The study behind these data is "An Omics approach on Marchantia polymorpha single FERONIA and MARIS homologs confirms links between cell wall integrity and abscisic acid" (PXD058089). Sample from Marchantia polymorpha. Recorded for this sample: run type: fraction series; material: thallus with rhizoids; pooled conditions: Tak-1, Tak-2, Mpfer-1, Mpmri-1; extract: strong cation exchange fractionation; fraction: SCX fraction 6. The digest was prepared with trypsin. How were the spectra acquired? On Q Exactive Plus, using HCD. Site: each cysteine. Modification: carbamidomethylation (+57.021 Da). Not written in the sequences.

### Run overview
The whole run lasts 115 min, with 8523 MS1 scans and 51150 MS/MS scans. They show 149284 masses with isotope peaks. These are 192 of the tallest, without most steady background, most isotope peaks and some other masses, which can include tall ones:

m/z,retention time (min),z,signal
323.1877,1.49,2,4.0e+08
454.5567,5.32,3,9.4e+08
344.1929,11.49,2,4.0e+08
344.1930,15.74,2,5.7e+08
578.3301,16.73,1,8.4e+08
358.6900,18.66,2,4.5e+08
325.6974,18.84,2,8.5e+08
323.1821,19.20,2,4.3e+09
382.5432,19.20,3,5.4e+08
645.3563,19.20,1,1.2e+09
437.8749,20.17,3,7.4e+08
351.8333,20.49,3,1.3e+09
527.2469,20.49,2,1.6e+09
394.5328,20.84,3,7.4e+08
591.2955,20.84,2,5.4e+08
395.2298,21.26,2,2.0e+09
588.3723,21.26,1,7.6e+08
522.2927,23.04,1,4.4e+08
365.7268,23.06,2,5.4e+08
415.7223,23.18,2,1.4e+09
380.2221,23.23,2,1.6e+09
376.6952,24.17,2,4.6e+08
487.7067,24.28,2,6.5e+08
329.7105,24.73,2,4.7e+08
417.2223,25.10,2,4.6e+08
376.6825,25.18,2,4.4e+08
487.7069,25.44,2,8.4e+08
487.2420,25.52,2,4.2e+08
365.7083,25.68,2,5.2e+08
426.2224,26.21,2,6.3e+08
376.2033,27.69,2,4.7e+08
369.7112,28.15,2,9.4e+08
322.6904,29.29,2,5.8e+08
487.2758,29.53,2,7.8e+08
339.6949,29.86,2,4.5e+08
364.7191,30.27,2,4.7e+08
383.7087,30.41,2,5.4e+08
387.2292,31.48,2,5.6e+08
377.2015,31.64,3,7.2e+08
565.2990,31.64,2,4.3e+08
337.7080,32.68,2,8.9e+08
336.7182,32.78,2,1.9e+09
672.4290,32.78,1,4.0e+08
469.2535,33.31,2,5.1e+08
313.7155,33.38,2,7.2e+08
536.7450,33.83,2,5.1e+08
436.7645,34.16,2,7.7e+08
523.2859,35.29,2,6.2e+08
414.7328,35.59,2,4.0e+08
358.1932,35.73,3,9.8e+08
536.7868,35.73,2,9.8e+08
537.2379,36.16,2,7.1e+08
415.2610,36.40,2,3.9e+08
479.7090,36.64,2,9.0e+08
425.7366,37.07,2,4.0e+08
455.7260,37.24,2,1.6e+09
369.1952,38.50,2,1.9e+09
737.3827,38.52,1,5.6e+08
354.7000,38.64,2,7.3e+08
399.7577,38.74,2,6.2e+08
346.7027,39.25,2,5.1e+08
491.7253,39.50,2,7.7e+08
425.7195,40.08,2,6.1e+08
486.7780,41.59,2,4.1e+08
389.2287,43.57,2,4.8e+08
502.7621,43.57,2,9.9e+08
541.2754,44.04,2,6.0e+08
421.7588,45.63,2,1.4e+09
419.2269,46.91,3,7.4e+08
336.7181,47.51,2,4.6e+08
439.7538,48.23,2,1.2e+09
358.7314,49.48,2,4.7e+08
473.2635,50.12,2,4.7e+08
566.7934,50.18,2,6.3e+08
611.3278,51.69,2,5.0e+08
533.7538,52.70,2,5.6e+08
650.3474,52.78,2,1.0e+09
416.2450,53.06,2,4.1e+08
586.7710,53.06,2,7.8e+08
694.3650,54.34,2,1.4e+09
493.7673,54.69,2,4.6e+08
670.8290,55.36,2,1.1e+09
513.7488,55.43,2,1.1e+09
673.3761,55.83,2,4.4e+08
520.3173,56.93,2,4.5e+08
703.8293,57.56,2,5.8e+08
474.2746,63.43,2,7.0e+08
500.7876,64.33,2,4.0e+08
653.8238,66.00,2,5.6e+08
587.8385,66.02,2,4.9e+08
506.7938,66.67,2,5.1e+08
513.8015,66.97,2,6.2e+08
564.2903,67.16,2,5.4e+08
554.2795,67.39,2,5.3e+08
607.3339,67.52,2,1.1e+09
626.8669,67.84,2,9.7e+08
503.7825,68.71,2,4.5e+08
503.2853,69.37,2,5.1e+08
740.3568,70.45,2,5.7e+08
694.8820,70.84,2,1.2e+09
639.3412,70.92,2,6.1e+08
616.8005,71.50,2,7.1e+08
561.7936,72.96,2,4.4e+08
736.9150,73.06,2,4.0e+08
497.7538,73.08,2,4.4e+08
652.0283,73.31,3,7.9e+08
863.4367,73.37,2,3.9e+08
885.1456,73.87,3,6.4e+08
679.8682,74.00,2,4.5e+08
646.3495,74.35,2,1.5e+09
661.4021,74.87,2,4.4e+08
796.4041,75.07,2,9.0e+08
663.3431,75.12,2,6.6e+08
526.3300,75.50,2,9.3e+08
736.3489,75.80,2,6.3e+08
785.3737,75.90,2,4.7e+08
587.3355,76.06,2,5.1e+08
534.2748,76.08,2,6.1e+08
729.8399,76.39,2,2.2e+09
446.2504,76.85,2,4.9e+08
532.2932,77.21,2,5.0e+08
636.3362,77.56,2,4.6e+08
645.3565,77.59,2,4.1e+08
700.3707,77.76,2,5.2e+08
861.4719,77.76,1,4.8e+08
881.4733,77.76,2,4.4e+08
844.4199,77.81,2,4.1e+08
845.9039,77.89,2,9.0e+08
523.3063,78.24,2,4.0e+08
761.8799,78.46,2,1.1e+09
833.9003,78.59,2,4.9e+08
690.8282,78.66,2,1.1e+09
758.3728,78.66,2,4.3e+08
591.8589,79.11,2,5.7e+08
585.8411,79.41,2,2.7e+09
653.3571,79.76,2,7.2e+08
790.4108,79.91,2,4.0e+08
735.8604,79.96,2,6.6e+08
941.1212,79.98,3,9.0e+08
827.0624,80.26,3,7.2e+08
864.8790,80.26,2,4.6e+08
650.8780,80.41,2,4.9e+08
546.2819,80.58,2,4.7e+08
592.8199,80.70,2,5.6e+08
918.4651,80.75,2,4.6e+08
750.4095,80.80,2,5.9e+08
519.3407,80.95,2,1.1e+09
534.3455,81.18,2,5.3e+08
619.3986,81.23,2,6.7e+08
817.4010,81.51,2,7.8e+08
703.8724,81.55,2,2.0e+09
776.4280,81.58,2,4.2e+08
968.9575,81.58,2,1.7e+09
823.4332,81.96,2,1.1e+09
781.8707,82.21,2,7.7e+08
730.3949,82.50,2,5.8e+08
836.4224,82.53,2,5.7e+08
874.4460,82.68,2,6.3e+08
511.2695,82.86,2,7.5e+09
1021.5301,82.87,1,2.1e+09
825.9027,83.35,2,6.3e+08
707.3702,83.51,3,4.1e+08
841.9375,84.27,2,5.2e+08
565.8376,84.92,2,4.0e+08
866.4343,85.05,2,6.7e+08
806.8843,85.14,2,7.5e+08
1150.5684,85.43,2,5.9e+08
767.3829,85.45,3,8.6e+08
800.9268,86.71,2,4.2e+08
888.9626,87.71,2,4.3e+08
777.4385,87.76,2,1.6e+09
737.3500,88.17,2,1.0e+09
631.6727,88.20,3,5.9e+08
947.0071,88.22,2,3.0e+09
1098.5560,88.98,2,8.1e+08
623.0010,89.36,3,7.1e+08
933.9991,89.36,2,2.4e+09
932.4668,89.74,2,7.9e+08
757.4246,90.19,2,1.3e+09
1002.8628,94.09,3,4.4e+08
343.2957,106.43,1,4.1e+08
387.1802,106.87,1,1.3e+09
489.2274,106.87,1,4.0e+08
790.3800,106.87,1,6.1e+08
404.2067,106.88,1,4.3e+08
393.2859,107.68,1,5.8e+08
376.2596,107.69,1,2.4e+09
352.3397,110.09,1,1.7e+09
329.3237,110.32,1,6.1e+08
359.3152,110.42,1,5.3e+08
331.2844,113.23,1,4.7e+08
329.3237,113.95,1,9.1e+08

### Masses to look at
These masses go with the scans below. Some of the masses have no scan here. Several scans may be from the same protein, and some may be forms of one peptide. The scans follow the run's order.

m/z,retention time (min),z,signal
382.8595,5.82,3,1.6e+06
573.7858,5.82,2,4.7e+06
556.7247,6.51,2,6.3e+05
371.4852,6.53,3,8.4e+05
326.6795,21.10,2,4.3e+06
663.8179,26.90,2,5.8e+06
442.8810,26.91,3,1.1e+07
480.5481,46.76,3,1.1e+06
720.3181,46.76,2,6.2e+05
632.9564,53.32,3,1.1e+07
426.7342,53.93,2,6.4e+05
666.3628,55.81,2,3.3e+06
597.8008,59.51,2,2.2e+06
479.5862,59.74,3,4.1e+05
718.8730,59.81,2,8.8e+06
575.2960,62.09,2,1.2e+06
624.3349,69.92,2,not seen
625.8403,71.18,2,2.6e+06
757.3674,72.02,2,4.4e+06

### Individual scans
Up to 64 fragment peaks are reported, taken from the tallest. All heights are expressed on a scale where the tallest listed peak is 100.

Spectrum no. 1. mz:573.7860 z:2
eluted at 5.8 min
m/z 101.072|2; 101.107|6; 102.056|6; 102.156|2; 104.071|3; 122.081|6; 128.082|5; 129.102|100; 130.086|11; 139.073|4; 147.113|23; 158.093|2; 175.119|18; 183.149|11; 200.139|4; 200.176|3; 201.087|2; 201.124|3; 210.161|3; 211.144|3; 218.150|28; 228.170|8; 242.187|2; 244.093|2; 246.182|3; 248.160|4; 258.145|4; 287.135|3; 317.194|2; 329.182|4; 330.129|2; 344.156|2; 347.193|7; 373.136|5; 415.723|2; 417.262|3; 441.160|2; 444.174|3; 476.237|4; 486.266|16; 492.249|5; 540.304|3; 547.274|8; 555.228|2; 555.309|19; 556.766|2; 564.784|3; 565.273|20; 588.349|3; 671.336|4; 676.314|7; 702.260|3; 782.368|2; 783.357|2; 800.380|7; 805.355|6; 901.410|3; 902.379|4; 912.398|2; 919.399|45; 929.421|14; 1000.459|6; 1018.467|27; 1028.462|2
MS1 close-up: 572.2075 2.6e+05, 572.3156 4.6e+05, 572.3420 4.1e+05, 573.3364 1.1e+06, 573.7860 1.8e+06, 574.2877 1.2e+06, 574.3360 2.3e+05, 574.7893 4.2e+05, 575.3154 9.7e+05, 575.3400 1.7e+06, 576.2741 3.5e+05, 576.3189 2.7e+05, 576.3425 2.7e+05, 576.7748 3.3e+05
Best candidate: KVNEEAEEAK (confidence 0.99)
Protein: Uncharacterized protein (MARPO_0031s0090, A0A2R6X7N6)
Peaks accounted for: 129.102 [y1-H2O], 919.399 [y8], 218.150 [y2], 1018.467 [y9], 147.113 [y1], 565.273 [p-NH3(2+)], 929.421 [b8], 130.086 [y1-NH3], 547.274 [y5], 228.170 [b2], 676.314 [y6], 347.193 [y3], 800.380 [b7], 1000.459 [b9], 805.355 [y7], 101.107 [a1], 102.056 [immonium E], 373.136 [internal NEE], 476.237 [y4], 329.182 [y3-H2O], 200.139 [y2-H2O], 902.379 [y8-NH3], 671.336 [b6], 211.144 [b2-NH3], 564.784 [p-H2O(2+)], 444.174 [internal NEEA], 201.124 [y2-NH3], 200.176 [a2], 210.161 [b2-H2O], 912.398 [b8-NH3], 330.129 [internal EEA], 244.093 [internal NE], 201.087 [internal EA], 782.368 [b7-H2O], 783.357 [b7-NH3]

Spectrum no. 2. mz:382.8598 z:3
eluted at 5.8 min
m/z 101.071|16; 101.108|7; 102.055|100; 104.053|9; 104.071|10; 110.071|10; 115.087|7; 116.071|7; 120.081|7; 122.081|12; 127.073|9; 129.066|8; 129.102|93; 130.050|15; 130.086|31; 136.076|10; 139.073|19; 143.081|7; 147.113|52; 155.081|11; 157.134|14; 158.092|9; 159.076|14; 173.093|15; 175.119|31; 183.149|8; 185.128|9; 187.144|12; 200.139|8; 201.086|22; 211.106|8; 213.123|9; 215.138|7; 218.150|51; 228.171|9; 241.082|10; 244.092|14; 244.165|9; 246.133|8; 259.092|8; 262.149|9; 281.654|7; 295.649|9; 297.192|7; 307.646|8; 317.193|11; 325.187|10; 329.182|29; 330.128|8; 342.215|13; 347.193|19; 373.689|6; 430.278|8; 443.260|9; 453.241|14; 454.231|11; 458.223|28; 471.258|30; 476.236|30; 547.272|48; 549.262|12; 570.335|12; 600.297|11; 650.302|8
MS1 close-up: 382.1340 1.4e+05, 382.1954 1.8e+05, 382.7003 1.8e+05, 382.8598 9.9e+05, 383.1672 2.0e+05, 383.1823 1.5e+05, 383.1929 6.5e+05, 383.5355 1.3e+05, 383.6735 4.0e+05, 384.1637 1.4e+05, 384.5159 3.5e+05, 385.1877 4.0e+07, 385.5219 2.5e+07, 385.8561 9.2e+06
Same neutral mass as scan 1, in a different charge state and at about the same time. Recurring here: that scan's b2, y1, y2, y3, y4 and y5.
Best candidate: KVNEEAEEAK (confidence 0.99)
Protein: Uncharacterized protein (MARPO_0031s0090, A0A2R6X7N6)
Peaks accounted for: 102.055 [immonium E], 129.102 [y1-H2O], 147.113 [y1], 218.150 [y2], 547.272 [y5], 130.086 [y1-NH3], 476.236 [y4], 471.258 [b4], 329.182 [y3-H2O], 458.223 [y4-H2O], 347.193 [y3], 453.241 [b4-H2O], 342.215 [b3], 600.297 [b5], 454.231 [b4-NH3], 325.187 [b3-NH3], 228.171 [b2], 443.260 [a4], 330.128 [internal EEA], 200.139 [y2-H2O], 101.108 [a1]

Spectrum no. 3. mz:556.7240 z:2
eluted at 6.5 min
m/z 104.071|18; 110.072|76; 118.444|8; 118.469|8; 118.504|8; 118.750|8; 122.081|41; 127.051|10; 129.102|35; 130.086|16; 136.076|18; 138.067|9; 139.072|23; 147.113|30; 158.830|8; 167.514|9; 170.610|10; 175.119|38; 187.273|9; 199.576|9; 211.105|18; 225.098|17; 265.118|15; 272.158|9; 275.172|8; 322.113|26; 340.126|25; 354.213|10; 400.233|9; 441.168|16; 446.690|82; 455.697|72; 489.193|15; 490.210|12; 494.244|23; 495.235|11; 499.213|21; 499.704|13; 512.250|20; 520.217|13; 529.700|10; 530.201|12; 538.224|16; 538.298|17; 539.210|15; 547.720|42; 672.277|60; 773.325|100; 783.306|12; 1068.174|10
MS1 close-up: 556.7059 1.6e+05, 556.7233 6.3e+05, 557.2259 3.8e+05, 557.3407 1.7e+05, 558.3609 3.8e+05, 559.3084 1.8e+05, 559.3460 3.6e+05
Best candidate: DSHTCSSYR (confidence 0.99)
Protein: Uncharacterized protein (MARPO_0031s0090, A0A2R6X7N6)
Peaks accounted for: 773.325 [y6], 446.690 [y7-H2O(2+)], 110.072 [immonium H], 455.697 [y7(2+)], 672.277 [y5], 547.720 [p-H2O(2+)], 175.119 [y1], 322.113 [b3-H2O], 340.126 [b3], 499.213 [y8(2+)], 512.250 [y4], 136.076 [immonium Y], 225.098 [internal SH], 441.168 [b4], 490.210 [y8-H2O(2+)]

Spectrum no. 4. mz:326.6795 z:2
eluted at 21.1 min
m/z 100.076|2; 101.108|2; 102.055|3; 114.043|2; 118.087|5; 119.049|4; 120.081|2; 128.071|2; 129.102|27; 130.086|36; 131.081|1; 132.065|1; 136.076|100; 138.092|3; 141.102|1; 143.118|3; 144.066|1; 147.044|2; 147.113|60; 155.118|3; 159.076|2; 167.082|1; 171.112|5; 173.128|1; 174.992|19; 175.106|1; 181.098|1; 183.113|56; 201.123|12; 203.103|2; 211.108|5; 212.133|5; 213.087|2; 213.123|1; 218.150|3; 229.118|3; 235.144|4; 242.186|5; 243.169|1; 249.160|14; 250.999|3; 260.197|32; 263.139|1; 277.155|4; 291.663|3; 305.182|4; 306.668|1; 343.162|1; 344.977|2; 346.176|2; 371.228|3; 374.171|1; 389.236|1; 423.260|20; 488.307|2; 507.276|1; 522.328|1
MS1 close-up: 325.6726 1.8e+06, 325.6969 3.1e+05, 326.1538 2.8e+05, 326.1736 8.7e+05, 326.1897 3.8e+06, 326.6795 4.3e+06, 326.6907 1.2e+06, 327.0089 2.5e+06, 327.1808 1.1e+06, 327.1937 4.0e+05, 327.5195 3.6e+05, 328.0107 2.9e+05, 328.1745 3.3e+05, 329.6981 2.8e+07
Best candidate: no confident match

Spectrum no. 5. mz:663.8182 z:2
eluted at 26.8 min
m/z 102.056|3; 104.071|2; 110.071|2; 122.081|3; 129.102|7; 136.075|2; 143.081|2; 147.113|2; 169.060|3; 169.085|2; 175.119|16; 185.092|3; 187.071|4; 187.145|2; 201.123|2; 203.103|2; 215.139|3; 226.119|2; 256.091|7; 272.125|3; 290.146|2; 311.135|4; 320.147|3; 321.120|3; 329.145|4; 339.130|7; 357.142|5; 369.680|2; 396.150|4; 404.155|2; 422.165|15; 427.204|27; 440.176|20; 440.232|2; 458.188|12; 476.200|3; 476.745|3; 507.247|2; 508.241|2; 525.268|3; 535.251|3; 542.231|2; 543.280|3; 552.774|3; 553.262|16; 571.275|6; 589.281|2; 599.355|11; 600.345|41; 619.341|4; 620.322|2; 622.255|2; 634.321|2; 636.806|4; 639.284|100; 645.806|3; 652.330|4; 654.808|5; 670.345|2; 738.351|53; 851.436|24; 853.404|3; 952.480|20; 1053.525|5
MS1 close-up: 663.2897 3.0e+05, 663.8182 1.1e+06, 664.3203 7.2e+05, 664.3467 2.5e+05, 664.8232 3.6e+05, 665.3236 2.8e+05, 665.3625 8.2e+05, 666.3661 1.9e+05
Best candidate: EGSTTIVPDHDR (confidence 0.99)
Protein: Uncharacterized protein (AXG93_2622s1020, A0A176VVZ0)
Peaks accounted for: 639.284 [y5], 738.351 [y6], 427.204 [y3], 851.436 [y7], 952.480 [y8], 175.119 [y1], 458.188 [b5-H2O], 256.091 [b3-H2O], 571.275 [b6-H2O], 357.142 [b4-H2O], 1053.525 [y9], 654.808 [p-H2O(2+)], 187.071 [b2], 476.200 [b5], 102.056 [a1], 476.745 [y8(2+)], 169.060 [b2-H2O], 215.139 [internal TI], 185.092 [internal TT-H2O], 622.255 [y5-NH3], 542.231 [y4], 290.146 [y2], 589.281 [b6], 187.145 [internal TI-CO], 369.680 [y6(2+)], 203.103 [internal TT], 110.071 [immonium H], 670.345 [b7-H2O]

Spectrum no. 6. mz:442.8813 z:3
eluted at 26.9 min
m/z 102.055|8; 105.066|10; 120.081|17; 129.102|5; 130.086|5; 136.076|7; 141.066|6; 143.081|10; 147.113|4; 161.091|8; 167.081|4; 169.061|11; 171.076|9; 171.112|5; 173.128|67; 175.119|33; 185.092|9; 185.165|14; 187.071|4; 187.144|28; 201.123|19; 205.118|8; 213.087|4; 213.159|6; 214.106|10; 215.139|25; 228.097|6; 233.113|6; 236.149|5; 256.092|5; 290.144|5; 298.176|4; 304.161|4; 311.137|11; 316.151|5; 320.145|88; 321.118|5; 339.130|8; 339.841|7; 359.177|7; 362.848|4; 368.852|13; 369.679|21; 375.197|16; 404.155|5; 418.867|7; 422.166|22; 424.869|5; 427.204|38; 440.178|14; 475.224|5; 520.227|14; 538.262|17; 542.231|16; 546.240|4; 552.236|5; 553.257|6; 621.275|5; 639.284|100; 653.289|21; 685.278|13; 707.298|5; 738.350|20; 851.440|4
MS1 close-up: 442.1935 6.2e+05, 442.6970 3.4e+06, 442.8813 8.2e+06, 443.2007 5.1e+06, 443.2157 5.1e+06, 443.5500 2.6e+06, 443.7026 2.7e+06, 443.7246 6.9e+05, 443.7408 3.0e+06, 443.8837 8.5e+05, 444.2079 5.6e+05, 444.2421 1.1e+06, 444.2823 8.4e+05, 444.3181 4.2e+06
Same neutral mass as scan 5, in a different charge state and at about the same time. Shared peaks include scan 5's y1, y2, y3, y4, y5, y6, y6(2+) and y7.
Best candidate: EGSTTIVPDHDR (confidence 0.99)
Protein: Uncharacterized protein (AXG93_2622s1020, A0A176VVZ0)
Peaks accounted for: 639.284 [y5], 320.145 [y5(2+)], 427.204 [y3], 175.119 [y1], 187.144 [internal TI-CO], 215.139 [internal TI], 369.679 [y6(2+)], 738.350 [y6], 542.231 [y4], 185.165 [internal IV-CO], 169.061 [b2-H2O], 311.137 [y5-H2O(2+)], 214.106 [y3(2+)], 185.092 [internal PD-CO], 102.055 [a1], 213.159 [internal IV], 256.092 [b3-H2O], 290.144 [y2], 621.275 [y5-H2O], 851.440 [y7], 213.087 [internal PD], 187.071 [b2]

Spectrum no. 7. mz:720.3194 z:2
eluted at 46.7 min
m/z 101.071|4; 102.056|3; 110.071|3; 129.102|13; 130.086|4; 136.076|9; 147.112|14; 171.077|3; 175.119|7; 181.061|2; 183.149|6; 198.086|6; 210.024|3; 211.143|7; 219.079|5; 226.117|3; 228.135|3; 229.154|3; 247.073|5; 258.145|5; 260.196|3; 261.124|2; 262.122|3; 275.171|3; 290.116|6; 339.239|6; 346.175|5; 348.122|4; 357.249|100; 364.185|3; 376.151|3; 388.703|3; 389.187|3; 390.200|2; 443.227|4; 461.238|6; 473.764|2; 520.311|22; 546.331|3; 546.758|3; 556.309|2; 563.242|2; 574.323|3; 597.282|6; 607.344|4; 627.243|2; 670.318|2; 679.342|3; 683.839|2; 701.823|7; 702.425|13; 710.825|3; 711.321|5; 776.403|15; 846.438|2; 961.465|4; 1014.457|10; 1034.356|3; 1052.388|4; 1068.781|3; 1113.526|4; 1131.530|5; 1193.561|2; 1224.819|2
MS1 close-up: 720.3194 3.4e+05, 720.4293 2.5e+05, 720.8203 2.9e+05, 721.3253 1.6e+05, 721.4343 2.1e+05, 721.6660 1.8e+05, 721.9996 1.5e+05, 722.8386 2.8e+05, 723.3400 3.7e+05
Best candidate: DMTMDHGTYLQK (confidence 0.99)
Protein: Glycosyltransferase (AXG93_523s1000, A0A176VW66)
Peaks accounted for: 147.112 [y1], 129.102 [y1-H2O], 136.076 [immonium Y], 597.282 [y10(2+)], 258.145 [y2-NH3], 247.073 [b2], 219.079 [a2], 711.321 [p-H2O(2+)], 130.086 [y1-NH3], 1052.388 [b9], 348.122 [b3], 961.465 [y8], 101.071 [immonium Q], 1034.356 [b9-H2O], 275.171 [y2], 546.758 [y9(2+)], 110.071 [immonium H], 846.438 [y7], 1193.561 [y10]

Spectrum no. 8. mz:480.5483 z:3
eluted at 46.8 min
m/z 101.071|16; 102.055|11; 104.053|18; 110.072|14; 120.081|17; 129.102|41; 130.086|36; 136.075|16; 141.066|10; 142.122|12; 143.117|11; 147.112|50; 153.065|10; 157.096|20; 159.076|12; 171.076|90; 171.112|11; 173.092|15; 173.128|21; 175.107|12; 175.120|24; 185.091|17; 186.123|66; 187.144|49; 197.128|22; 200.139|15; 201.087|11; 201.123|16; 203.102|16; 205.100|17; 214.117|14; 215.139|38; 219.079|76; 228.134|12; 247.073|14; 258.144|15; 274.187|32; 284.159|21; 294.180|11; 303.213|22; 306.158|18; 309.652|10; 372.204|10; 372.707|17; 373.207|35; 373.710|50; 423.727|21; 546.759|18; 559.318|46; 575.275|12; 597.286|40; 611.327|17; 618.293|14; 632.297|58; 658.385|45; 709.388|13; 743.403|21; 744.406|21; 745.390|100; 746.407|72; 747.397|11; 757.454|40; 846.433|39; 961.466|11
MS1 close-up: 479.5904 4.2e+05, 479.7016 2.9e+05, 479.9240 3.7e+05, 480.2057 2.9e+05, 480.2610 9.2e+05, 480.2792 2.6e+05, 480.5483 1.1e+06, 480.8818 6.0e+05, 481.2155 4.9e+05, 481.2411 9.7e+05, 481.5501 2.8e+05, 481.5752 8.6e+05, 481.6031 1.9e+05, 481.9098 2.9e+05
The same neutral mass as scan 7, in a different charge state and at about the same time. Recurring here: that scan's b2, y1, y7, y8, y9(2+) and y10(2+).
Best candidate: DMTMDHGTYLQK (confidence 0.99)
Protein: Glycosyltransferase (AXG93_523s1000, A0A176VW66)
Peaks accounted for: 219.079 [a2], 147.112 [y1], 129.102 [y1-H2O], 597.286 [y10(2+)], 846.433 [y7], 130.086 [y1-NH3], 423.727 [y7(2+)], 546.759 [y9(2+)], 104.053 [immonium M], 101.071 [immonium Q], 136.075 [immonium Y], 258.144 [y2-NH3], 110.072 [immonium H], 247.073 [b2], 709.388 [y6], 961.466 [y8]

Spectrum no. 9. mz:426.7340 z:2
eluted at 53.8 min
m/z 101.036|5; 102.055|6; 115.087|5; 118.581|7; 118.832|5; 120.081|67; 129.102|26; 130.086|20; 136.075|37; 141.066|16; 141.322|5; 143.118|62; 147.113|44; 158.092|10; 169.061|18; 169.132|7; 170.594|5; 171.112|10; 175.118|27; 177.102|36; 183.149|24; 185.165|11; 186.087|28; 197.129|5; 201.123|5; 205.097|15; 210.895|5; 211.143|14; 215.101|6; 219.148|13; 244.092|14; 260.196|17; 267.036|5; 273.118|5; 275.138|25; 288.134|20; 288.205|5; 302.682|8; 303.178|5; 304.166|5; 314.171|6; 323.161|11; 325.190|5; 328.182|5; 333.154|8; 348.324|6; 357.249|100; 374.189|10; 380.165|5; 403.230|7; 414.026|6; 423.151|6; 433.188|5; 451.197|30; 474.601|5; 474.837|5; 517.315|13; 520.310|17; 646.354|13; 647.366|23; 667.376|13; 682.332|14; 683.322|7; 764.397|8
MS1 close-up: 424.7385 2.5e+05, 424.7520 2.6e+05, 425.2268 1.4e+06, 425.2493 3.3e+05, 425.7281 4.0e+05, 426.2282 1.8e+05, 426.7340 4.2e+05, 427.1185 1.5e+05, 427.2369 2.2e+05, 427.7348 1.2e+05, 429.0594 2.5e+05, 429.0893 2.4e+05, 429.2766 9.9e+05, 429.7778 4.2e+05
Best candidate: ANFYPLK (confidence 0.99)
Protein: Fe2OG dioxygenase domain-containing protein (AXG93_4448s1280, A0A176VDT0)
Peaks accounted for: 357.249 [y3], 120.081 [immonium F], 147.113 [y1], 136.075 [immonium Y], 186.087 [b2], 129.102 [y1-H2O], 130.086 [y1-NH3], 169.061 [b2-NH3], 520.310 [y4], 260.196 [y2], 667.376 [y5], 158.092 [a2], 764.397 [y6-NH3], 333.154 [b3]

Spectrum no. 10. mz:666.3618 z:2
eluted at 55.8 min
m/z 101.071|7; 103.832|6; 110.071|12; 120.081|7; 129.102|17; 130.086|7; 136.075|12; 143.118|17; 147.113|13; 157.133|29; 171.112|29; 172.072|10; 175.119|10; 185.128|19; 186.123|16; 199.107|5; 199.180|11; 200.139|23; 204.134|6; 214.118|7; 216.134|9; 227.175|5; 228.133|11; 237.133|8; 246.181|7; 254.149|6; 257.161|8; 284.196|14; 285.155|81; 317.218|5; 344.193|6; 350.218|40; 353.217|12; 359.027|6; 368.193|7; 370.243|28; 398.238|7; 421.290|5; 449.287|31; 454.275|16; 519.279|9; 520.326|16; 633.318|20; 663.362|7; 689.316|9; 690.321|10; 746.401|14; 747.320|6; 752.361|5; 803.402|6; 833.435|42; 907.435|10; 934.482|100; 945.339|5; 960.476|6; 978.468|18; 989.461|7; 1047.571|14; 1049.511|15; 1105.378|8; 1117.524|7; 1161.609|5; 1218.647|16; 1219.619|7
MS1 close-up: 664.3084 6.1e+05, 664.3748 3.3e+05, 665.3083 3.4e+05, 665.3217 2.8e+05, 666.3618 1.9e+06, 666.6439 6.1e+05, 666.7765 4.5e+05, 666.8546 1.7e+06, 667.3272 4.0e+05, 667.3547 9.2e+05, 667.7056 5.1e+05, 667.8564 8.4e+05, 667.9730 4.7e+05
Best candidate: IGNITSLNGSEVK (confidence 0.99)
Protein: CAP-Gly domain-containing protein (Mp_7g05910, A0AAF6BWL1)
Peaks accounted for: 934.482 [y9], 285.155 [b3], 833.435 [y8], 171.112 [b2], 370.243 [a4], 200.139 [internal NI-CO], 633.318 [y6], 143.118 [a2], 129.102 [y1-H2O], 1047.571 [y10], 746.401 [y7], 147.113 [y1], 228.133 [internal NI], 172.072 [internal GN], 519.279 [y5], 257.161 [a3], 130.086 [y1-NH3], 398.238 [b4], 246.181 [y2], 1161.609 [y11]
Probably co-isolated: GILAADESTGTIGK, 2+, precursor 666.86. Ions: 204.134 [y2], 284.196 [b3], 317.218 [y3], 663.362 [y7], 907.435 [y9], 978.468 [y10], 1049.511 [y11]

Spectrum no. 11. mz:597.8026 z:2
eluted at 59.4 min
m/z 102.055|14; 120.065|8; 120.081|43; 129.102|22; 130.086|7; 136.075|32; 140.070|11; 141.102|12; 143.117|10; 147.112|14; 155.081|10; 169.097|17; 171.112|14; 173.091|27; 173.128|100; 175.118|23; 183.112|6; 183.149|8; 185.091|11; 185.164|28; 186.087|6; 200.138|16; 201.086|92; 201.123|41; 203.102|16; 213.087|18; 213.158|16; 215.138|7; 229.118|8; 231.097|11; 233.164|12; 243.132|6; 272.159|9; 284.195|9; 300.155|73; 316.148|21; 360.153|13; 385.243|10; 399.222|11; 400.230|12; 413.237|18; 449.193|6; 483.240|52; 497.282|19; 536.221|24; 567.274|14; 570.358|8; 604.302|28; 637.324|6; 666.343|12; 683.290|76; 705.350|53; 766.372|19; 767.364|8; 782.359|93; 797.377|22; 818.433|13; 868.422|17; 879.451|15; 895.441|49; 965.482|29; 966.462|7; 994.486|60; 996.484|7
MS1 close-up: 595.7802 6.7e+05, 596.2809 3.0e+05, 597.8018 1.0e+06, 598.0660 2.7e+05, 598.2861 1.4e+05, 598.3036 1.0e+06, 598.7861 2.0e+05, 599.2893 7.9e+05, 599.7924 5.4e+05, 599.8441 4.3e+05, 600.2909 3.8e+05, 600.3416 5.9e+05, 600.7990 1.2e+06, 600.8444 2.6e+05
Best candidate: AEVIVFSNCR (confidence 0.99)
Protein: Glycosyltransferase (AXG93_523s1000, A0A176VW66)
Peaks accounted for: 782.359 [y6], 201.086 [b2], 683.290 [y5], 300.155 [b3], 895.441 [y7], 120.081 [immonium F], 173.091 [a2], 536.221 [y4], 175.118 [y1], 413.237 [b4], 102.055 [immonium E], 385.243 [a4], 272.159 [a3], 449.193 [y3]

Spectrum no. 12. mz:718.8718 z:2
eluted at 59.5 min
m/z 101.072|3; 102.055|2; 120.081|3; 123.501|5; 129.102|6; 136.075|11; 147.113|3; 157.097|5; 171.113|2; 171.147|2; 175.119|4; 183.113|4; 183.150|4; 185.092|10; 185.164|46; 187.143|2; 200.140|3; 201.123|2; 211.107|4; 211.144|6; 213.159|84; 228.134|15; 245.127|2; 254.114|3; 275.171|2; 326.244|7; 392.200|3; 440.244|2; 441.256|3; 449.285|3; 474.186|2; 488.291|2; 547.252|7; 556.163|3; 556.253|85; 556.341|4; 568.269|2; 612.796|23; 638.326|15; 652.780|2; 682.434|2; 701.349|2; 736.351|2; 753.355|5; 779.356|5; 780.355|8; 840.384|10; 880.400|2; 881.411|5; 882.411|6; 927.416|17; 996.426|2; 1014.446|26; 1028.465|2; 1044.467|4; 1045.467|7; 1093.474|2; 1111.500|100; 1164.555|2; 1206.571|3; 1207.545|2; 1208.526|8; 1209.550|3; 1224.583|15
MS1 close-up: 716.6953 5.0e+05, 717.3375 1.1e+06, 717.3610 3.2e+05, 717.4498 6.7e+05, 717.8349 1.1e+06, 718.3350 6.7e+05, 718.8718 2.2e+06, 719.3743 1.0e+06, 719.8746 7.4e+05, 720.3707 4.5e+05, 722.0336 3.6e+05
Best candidate: IVLPSSSDYQTAR (confidence 0.99)
Protein: FAD-binding PCMH-type domain-containing protein (AXG93_1660s1520, A0A176VSI4)
Peaks accounted for: 1111.500 [y10], 556.253 [y10(2+)], 213.159 [b2], 185.164 [a2], 1014.446 [y9], 612.796 [y11(2+)], 927.416 [y8], 1224.583 [y11], 638.326 [y5], 136.075 [immonium Y], 185.092 [internal PS], 840.384 [y7], 326.244 [b3], 547.252 [y10-H2O(2+)], 211.144 [internal LP], 157.097 [internal PS-CO], 753.355 [y6], 175.119 [y1], 183.150 [internal LP-CO], 101.072 [immonium Q], 1206.571 [y11-H2O], 474.186 [internal PSSSD]

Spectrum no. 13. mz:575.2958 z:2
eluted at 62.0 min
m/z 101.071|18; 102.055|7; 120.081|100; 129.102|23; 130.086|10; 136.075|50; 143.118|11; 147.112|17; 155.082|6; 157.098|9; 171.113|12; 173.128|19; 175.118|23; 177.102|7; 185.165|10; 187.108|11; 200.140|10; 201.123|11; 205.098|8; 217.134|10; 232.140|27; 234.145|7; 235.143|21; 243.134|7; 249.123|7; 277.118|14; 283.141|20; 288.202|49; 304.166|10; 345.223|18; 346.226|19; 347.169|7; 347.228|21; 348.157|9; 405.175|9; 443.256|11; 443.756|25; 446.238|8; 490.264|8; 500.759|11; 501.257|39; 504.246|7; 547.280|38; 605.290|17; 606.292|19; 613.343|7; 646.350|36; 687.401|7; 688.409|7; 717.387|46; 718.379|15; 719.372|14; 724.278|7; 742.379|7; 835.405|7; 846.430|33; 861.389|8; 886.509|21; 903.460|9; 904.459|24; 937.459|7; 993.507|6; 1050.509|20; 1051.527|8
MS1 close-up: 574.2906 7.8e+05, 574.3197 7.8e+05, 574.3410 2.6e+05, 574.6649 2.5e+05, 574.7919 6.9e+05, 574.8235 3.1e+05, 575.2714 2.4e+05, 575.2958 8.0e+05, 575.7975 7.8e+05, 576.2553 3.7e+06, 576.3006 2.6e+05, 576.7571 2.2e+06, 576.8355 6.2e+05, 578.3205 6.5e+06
Best candidate: VGFEAVTVDGR (confidence 0.90)
Protein: AAA+ ATPase domain-containing protein (AXG93_1838s1080, A0A176WEX4)
Peaks accounted for: 120.081 [immonium F], 717.387 [y7], 547.280 [y5], 646.350 [y6], 846.430 [y8], 232.140 [y2], 129.102 [a2], 175.118 [y1], 1050.509 [y10], 304.166 [b3], 157.098 [b2], 348.157 [internal FEA], 405.175 [internal GFEA], 446.238 [y4], 504.246 [b5], 102.055 [immonium E], 347.169 [y3], 993.507 [y9]

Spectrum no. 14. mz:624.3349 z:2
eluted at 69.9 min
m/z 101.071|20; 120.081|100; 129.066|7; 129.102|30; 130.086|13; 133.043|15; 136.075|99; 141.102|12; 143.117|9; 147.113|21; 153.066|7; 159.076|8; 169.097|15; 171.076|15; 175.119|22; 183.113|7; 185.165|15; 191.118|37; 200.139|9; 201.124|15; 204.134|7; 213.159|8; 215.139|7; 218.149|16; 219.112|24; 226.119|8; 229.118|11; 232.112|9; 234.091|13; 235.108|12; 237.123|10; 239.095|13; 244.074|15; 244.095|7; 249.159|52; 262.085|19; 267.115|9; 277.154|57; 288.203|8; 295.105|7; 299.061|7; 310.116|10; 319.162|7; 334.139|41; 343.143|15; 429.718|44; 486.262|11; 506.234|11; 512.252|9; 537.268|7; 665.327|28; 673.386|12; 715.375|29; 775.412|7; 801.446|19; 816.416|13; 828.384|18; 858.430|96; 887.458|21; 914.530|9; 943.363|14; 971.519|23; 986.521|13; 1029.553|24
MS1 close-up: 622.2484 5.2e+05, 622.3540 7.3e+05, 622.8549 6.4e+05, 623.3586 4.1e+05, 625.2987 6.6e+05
Best candidate: FADLQDQLVAK (confidence 0.95)
Protein: Fe2OG dioxygenase domain-containing protein (AXG93_4448s1280, A0A176VDT0)
Peaks accounted for: 120.081 [immonium F], 334.139 [b3], 191.118 [a2], 129.102 [y1-H2O], 1029.553 [y9], 219.112 [b2], 147.113 [y1], 101.071 [immonium Q], 801.446 [y7], 218.149 [y2], 201.124 [y2-NH3], 130.086 [y1-NH3], 673.386 [y6], 200.139 [y2-H2O], 914.530 [y8]

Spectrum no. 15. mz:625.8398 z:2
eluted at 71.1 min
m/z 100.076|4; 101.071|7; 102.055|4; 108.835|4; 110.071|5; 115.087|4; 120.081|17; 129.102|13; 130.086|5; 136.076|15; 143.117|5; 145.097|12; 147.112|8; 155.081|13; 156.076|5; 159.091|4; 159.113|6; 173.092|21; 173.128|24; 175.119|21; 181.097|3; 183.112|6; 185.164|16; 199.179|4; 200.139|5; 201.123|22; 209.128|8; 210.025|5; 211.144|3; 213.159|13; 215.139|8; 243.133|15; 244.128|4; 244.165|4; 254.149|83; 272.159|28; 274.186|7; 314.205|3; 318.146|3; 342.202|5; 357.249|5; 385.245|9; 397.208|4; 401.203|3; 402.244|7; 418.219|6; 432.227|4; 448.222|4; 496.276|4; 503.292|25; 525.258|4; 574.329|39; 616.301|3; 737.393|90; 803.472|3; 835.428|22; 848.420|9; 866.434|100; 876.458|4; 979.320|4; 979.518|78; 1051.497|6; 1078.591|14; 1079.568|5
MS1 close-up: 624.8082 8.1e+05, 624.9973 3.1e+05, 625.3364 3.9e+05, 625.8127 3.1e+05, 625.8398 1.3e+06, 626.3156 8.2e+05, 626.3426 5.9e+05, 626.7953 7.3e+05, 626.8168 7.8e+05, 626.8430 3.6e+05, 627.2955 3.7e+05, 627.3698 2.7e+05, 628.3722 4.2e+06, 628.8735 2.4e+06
Best candidate: ATVLEYATQVR (confidence 0.99)
Protein: Fe2OG dioxygenase domain-containing protein (AXG93_4448s1280, A0A176VDT0)
Peaks accounted for: 866.434 [y7], 737.393 [y6], 254.149 [b3-H2O], 979.518 [y8], 574.329 [y5], 272.159 [b3], 503.292 [y4], 173.128 [internal TV-CO], 201.123 [internal TV], 173.092 [b2], 175.119 [y1], 185.164 [internal VL-CO], 243.133 [internal LE], 136.076 [immonium Y], 1078.591 [y9], 213.159 [internal VL], 155.081 [b2-H2O], 145.097 [a2], 385.245 [b4], 848.420 [y7-H2O], 215.139 [internal LE-CO], 274.186 [y2], 101.071 [immonium Q], 402.244 [y3], 183.112 [internal TV-H2O], 357.249 [a4], 342.202 [internal VLE], 244.165 [a3], 496.276 [b5-H2O], 102.055 [immonium E], 314.205 [internal TVL]

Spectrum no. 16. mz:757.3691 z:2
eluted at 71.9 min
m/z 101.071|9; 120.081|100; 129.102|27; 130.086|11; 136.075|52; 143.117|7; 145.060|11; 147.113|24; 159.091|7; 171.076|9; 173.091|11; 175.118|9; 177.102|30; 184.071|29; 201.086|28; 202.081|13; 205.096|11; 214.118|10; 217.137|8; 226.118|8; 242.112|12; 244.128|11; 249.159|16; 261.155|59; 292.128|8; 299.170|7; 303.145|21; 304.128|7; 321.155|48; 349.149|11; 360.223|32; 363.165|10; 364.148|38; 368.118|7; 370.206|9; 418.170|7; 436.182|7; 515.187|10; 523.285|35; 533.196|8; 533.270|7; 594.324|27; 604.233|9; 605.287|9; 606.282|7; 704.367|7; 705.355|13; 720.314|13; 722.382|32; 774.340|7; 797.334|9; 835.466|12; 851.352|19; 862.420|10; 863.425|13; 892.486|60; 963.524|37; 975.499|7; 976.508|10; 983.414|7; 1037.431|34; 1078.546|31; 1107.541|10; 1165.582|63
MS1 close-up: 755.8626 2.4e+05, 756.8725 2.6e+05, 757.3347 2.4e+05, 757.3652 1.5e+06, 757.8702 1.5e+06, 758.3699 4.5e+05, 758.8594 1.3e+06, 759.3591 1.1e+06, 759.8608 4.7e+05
Best candidate: GSGFSDAGIQAYVNK (confidence 0.99)
Protein: FAD-binding PCMH-type domain-containing protein (AXG93_1660s1520, A0A176VSI4)
Peaks accounted for: 120.081 [immonium F], 1165.582 [y11], 892.486 [y8], 261.155 [y2], 136.075 [immonium Y], 321.155 [a4], 963.524 [y9], 523.285 [y4], 722.382 [y6], 360.223 [y3], 1078.546 [y10], 177.102 [internal GF-CO], 184.071 [b3-H2O], 594.324 [y5], 129.102 [y1-H2O], 147.113 [y1], 705.355 [y6-NH3], 202.081 [b3], 835.466 [y7], 130.086 [y1-NH3], 244.128 [y2-NH3], 349.149 [b4], 205.096 [internal GF], 145.060 [b2], 363.165 [internal QAY], 214.118 [internal VN], 370.206 [internal AGIQ], 604.233 [b7-H2O], 101.071 [immonium Q], 292.128 [internal SGF], 533.196 [b6-H2O], 436.182 [b5], 418.170 [b5-H2O], 299.170 [internal GIQ], 774.340 [b9-H2O]
Probably co-isolated: AEYIWMDGQEGSK, 2+, precursor 757.33. Ions: 201.086 [b2], 364.148 [b3], 605.287 [y6], 720.314 [y7], 851.352 [y8], 1037.431 [y9]

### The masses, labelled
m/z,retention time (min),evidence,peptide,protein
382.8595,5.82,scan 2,KVNEEAEEAK,Uncharacterized protein (A0A2R6X7N6)
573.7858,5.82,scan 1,KVNEEAEEAK,Uncharacterized protein (A0A2R6X7N6)
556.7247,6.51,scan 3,DSHTCSSYR,Uncharacterized protein (A0A2R6X7N6)
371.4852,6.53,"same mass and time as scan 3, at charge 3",DSHTCSSYR,Uncharacterized protein (A0A2R6X7N6)
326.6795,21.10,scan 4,unassigned,-
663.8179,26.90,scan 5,EGSTTIVPDHDR,Uncharacterized protein (A0A176VVZ0)
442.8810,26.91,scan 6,EGSTTIVPDHDR,Uncharacterized protein (A0A176VVZ0)
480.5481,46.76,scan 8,DMTMDHGTYLQK,Glycosyltransferase (A0A176VW66)
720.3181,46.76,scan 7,DMTMDHGTYLQK,Glycosyltransferase (A0A176VW66)
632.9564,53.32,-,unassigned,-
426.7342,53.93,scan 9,ANFYPLK,Fe2OG dioxygenase domain-containing protein (A0A176VDT0)
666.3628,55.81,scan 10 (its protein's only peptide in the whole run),IGNITSLNGSEVK,CAP-Gly domain-containing protein (A0AAF6BWL1) (rests on one peptide)
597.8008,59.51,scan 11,AEVIVFSNCR,Glycosyltransferase (A0A176VW66)
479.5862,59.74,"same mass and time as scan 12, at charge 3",IVLPSSSDYQTAR,FAD-binding PCMH-type domain-containing protein (A0A176VSI4)
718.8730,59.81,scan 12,IVLPSSSDYQTAR,FAD-binding PCMH-type domain-containing protein (A0A176VSI4)
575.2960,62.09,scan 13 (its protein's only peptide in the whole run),VGFEAVTVDGR,AAA+ ATPase domain-containing protein (A0A176WEX4) (rests on one peptide)
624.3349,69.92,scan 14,FADLQDQLVAK,Fe2OG dioxygenase domain-containing protein (A0A176VDT0)
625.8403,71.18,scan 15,ATVLEYATQVR,Fe2OG dioxygenase domain-containing protein (A0A176VDT0)
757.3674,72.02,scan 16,GSGFSDAGIQAYVNK,FAD-binding PCMH-type domain-containing protein (A0A176VSI4)

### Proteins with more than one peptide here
- Scans 1, 2 and 3: 2 peptides of Uncharacterized protein (MARPO_0031s0090, A0A2R6X7N6). These scans cover residues 194-202 and 451-460 of its 554 residues.
- Scans 7, 8 and 11: 2 peptides of Glycosyltransferase (AXG93_523s1000, A0A176VW66). These scans cover residues 220-241 of its 536 residues.
- Scans 9, 14 and 15: 3 peptides of Fe2OG dioxygenase domain-containing protein (AXG93_4448s1280, A0A176VDT0). These scans cover residues 129-139, 173-179 and 293-303 of its 321 residues.
- Scans 12 and 16: 2 peptides of FAD-binding PCMH-type domain-containing protein (AXG93_1660s1520, A0A176VSI4). These scans cover residues 120-132 and 437-451 of its 571 residues.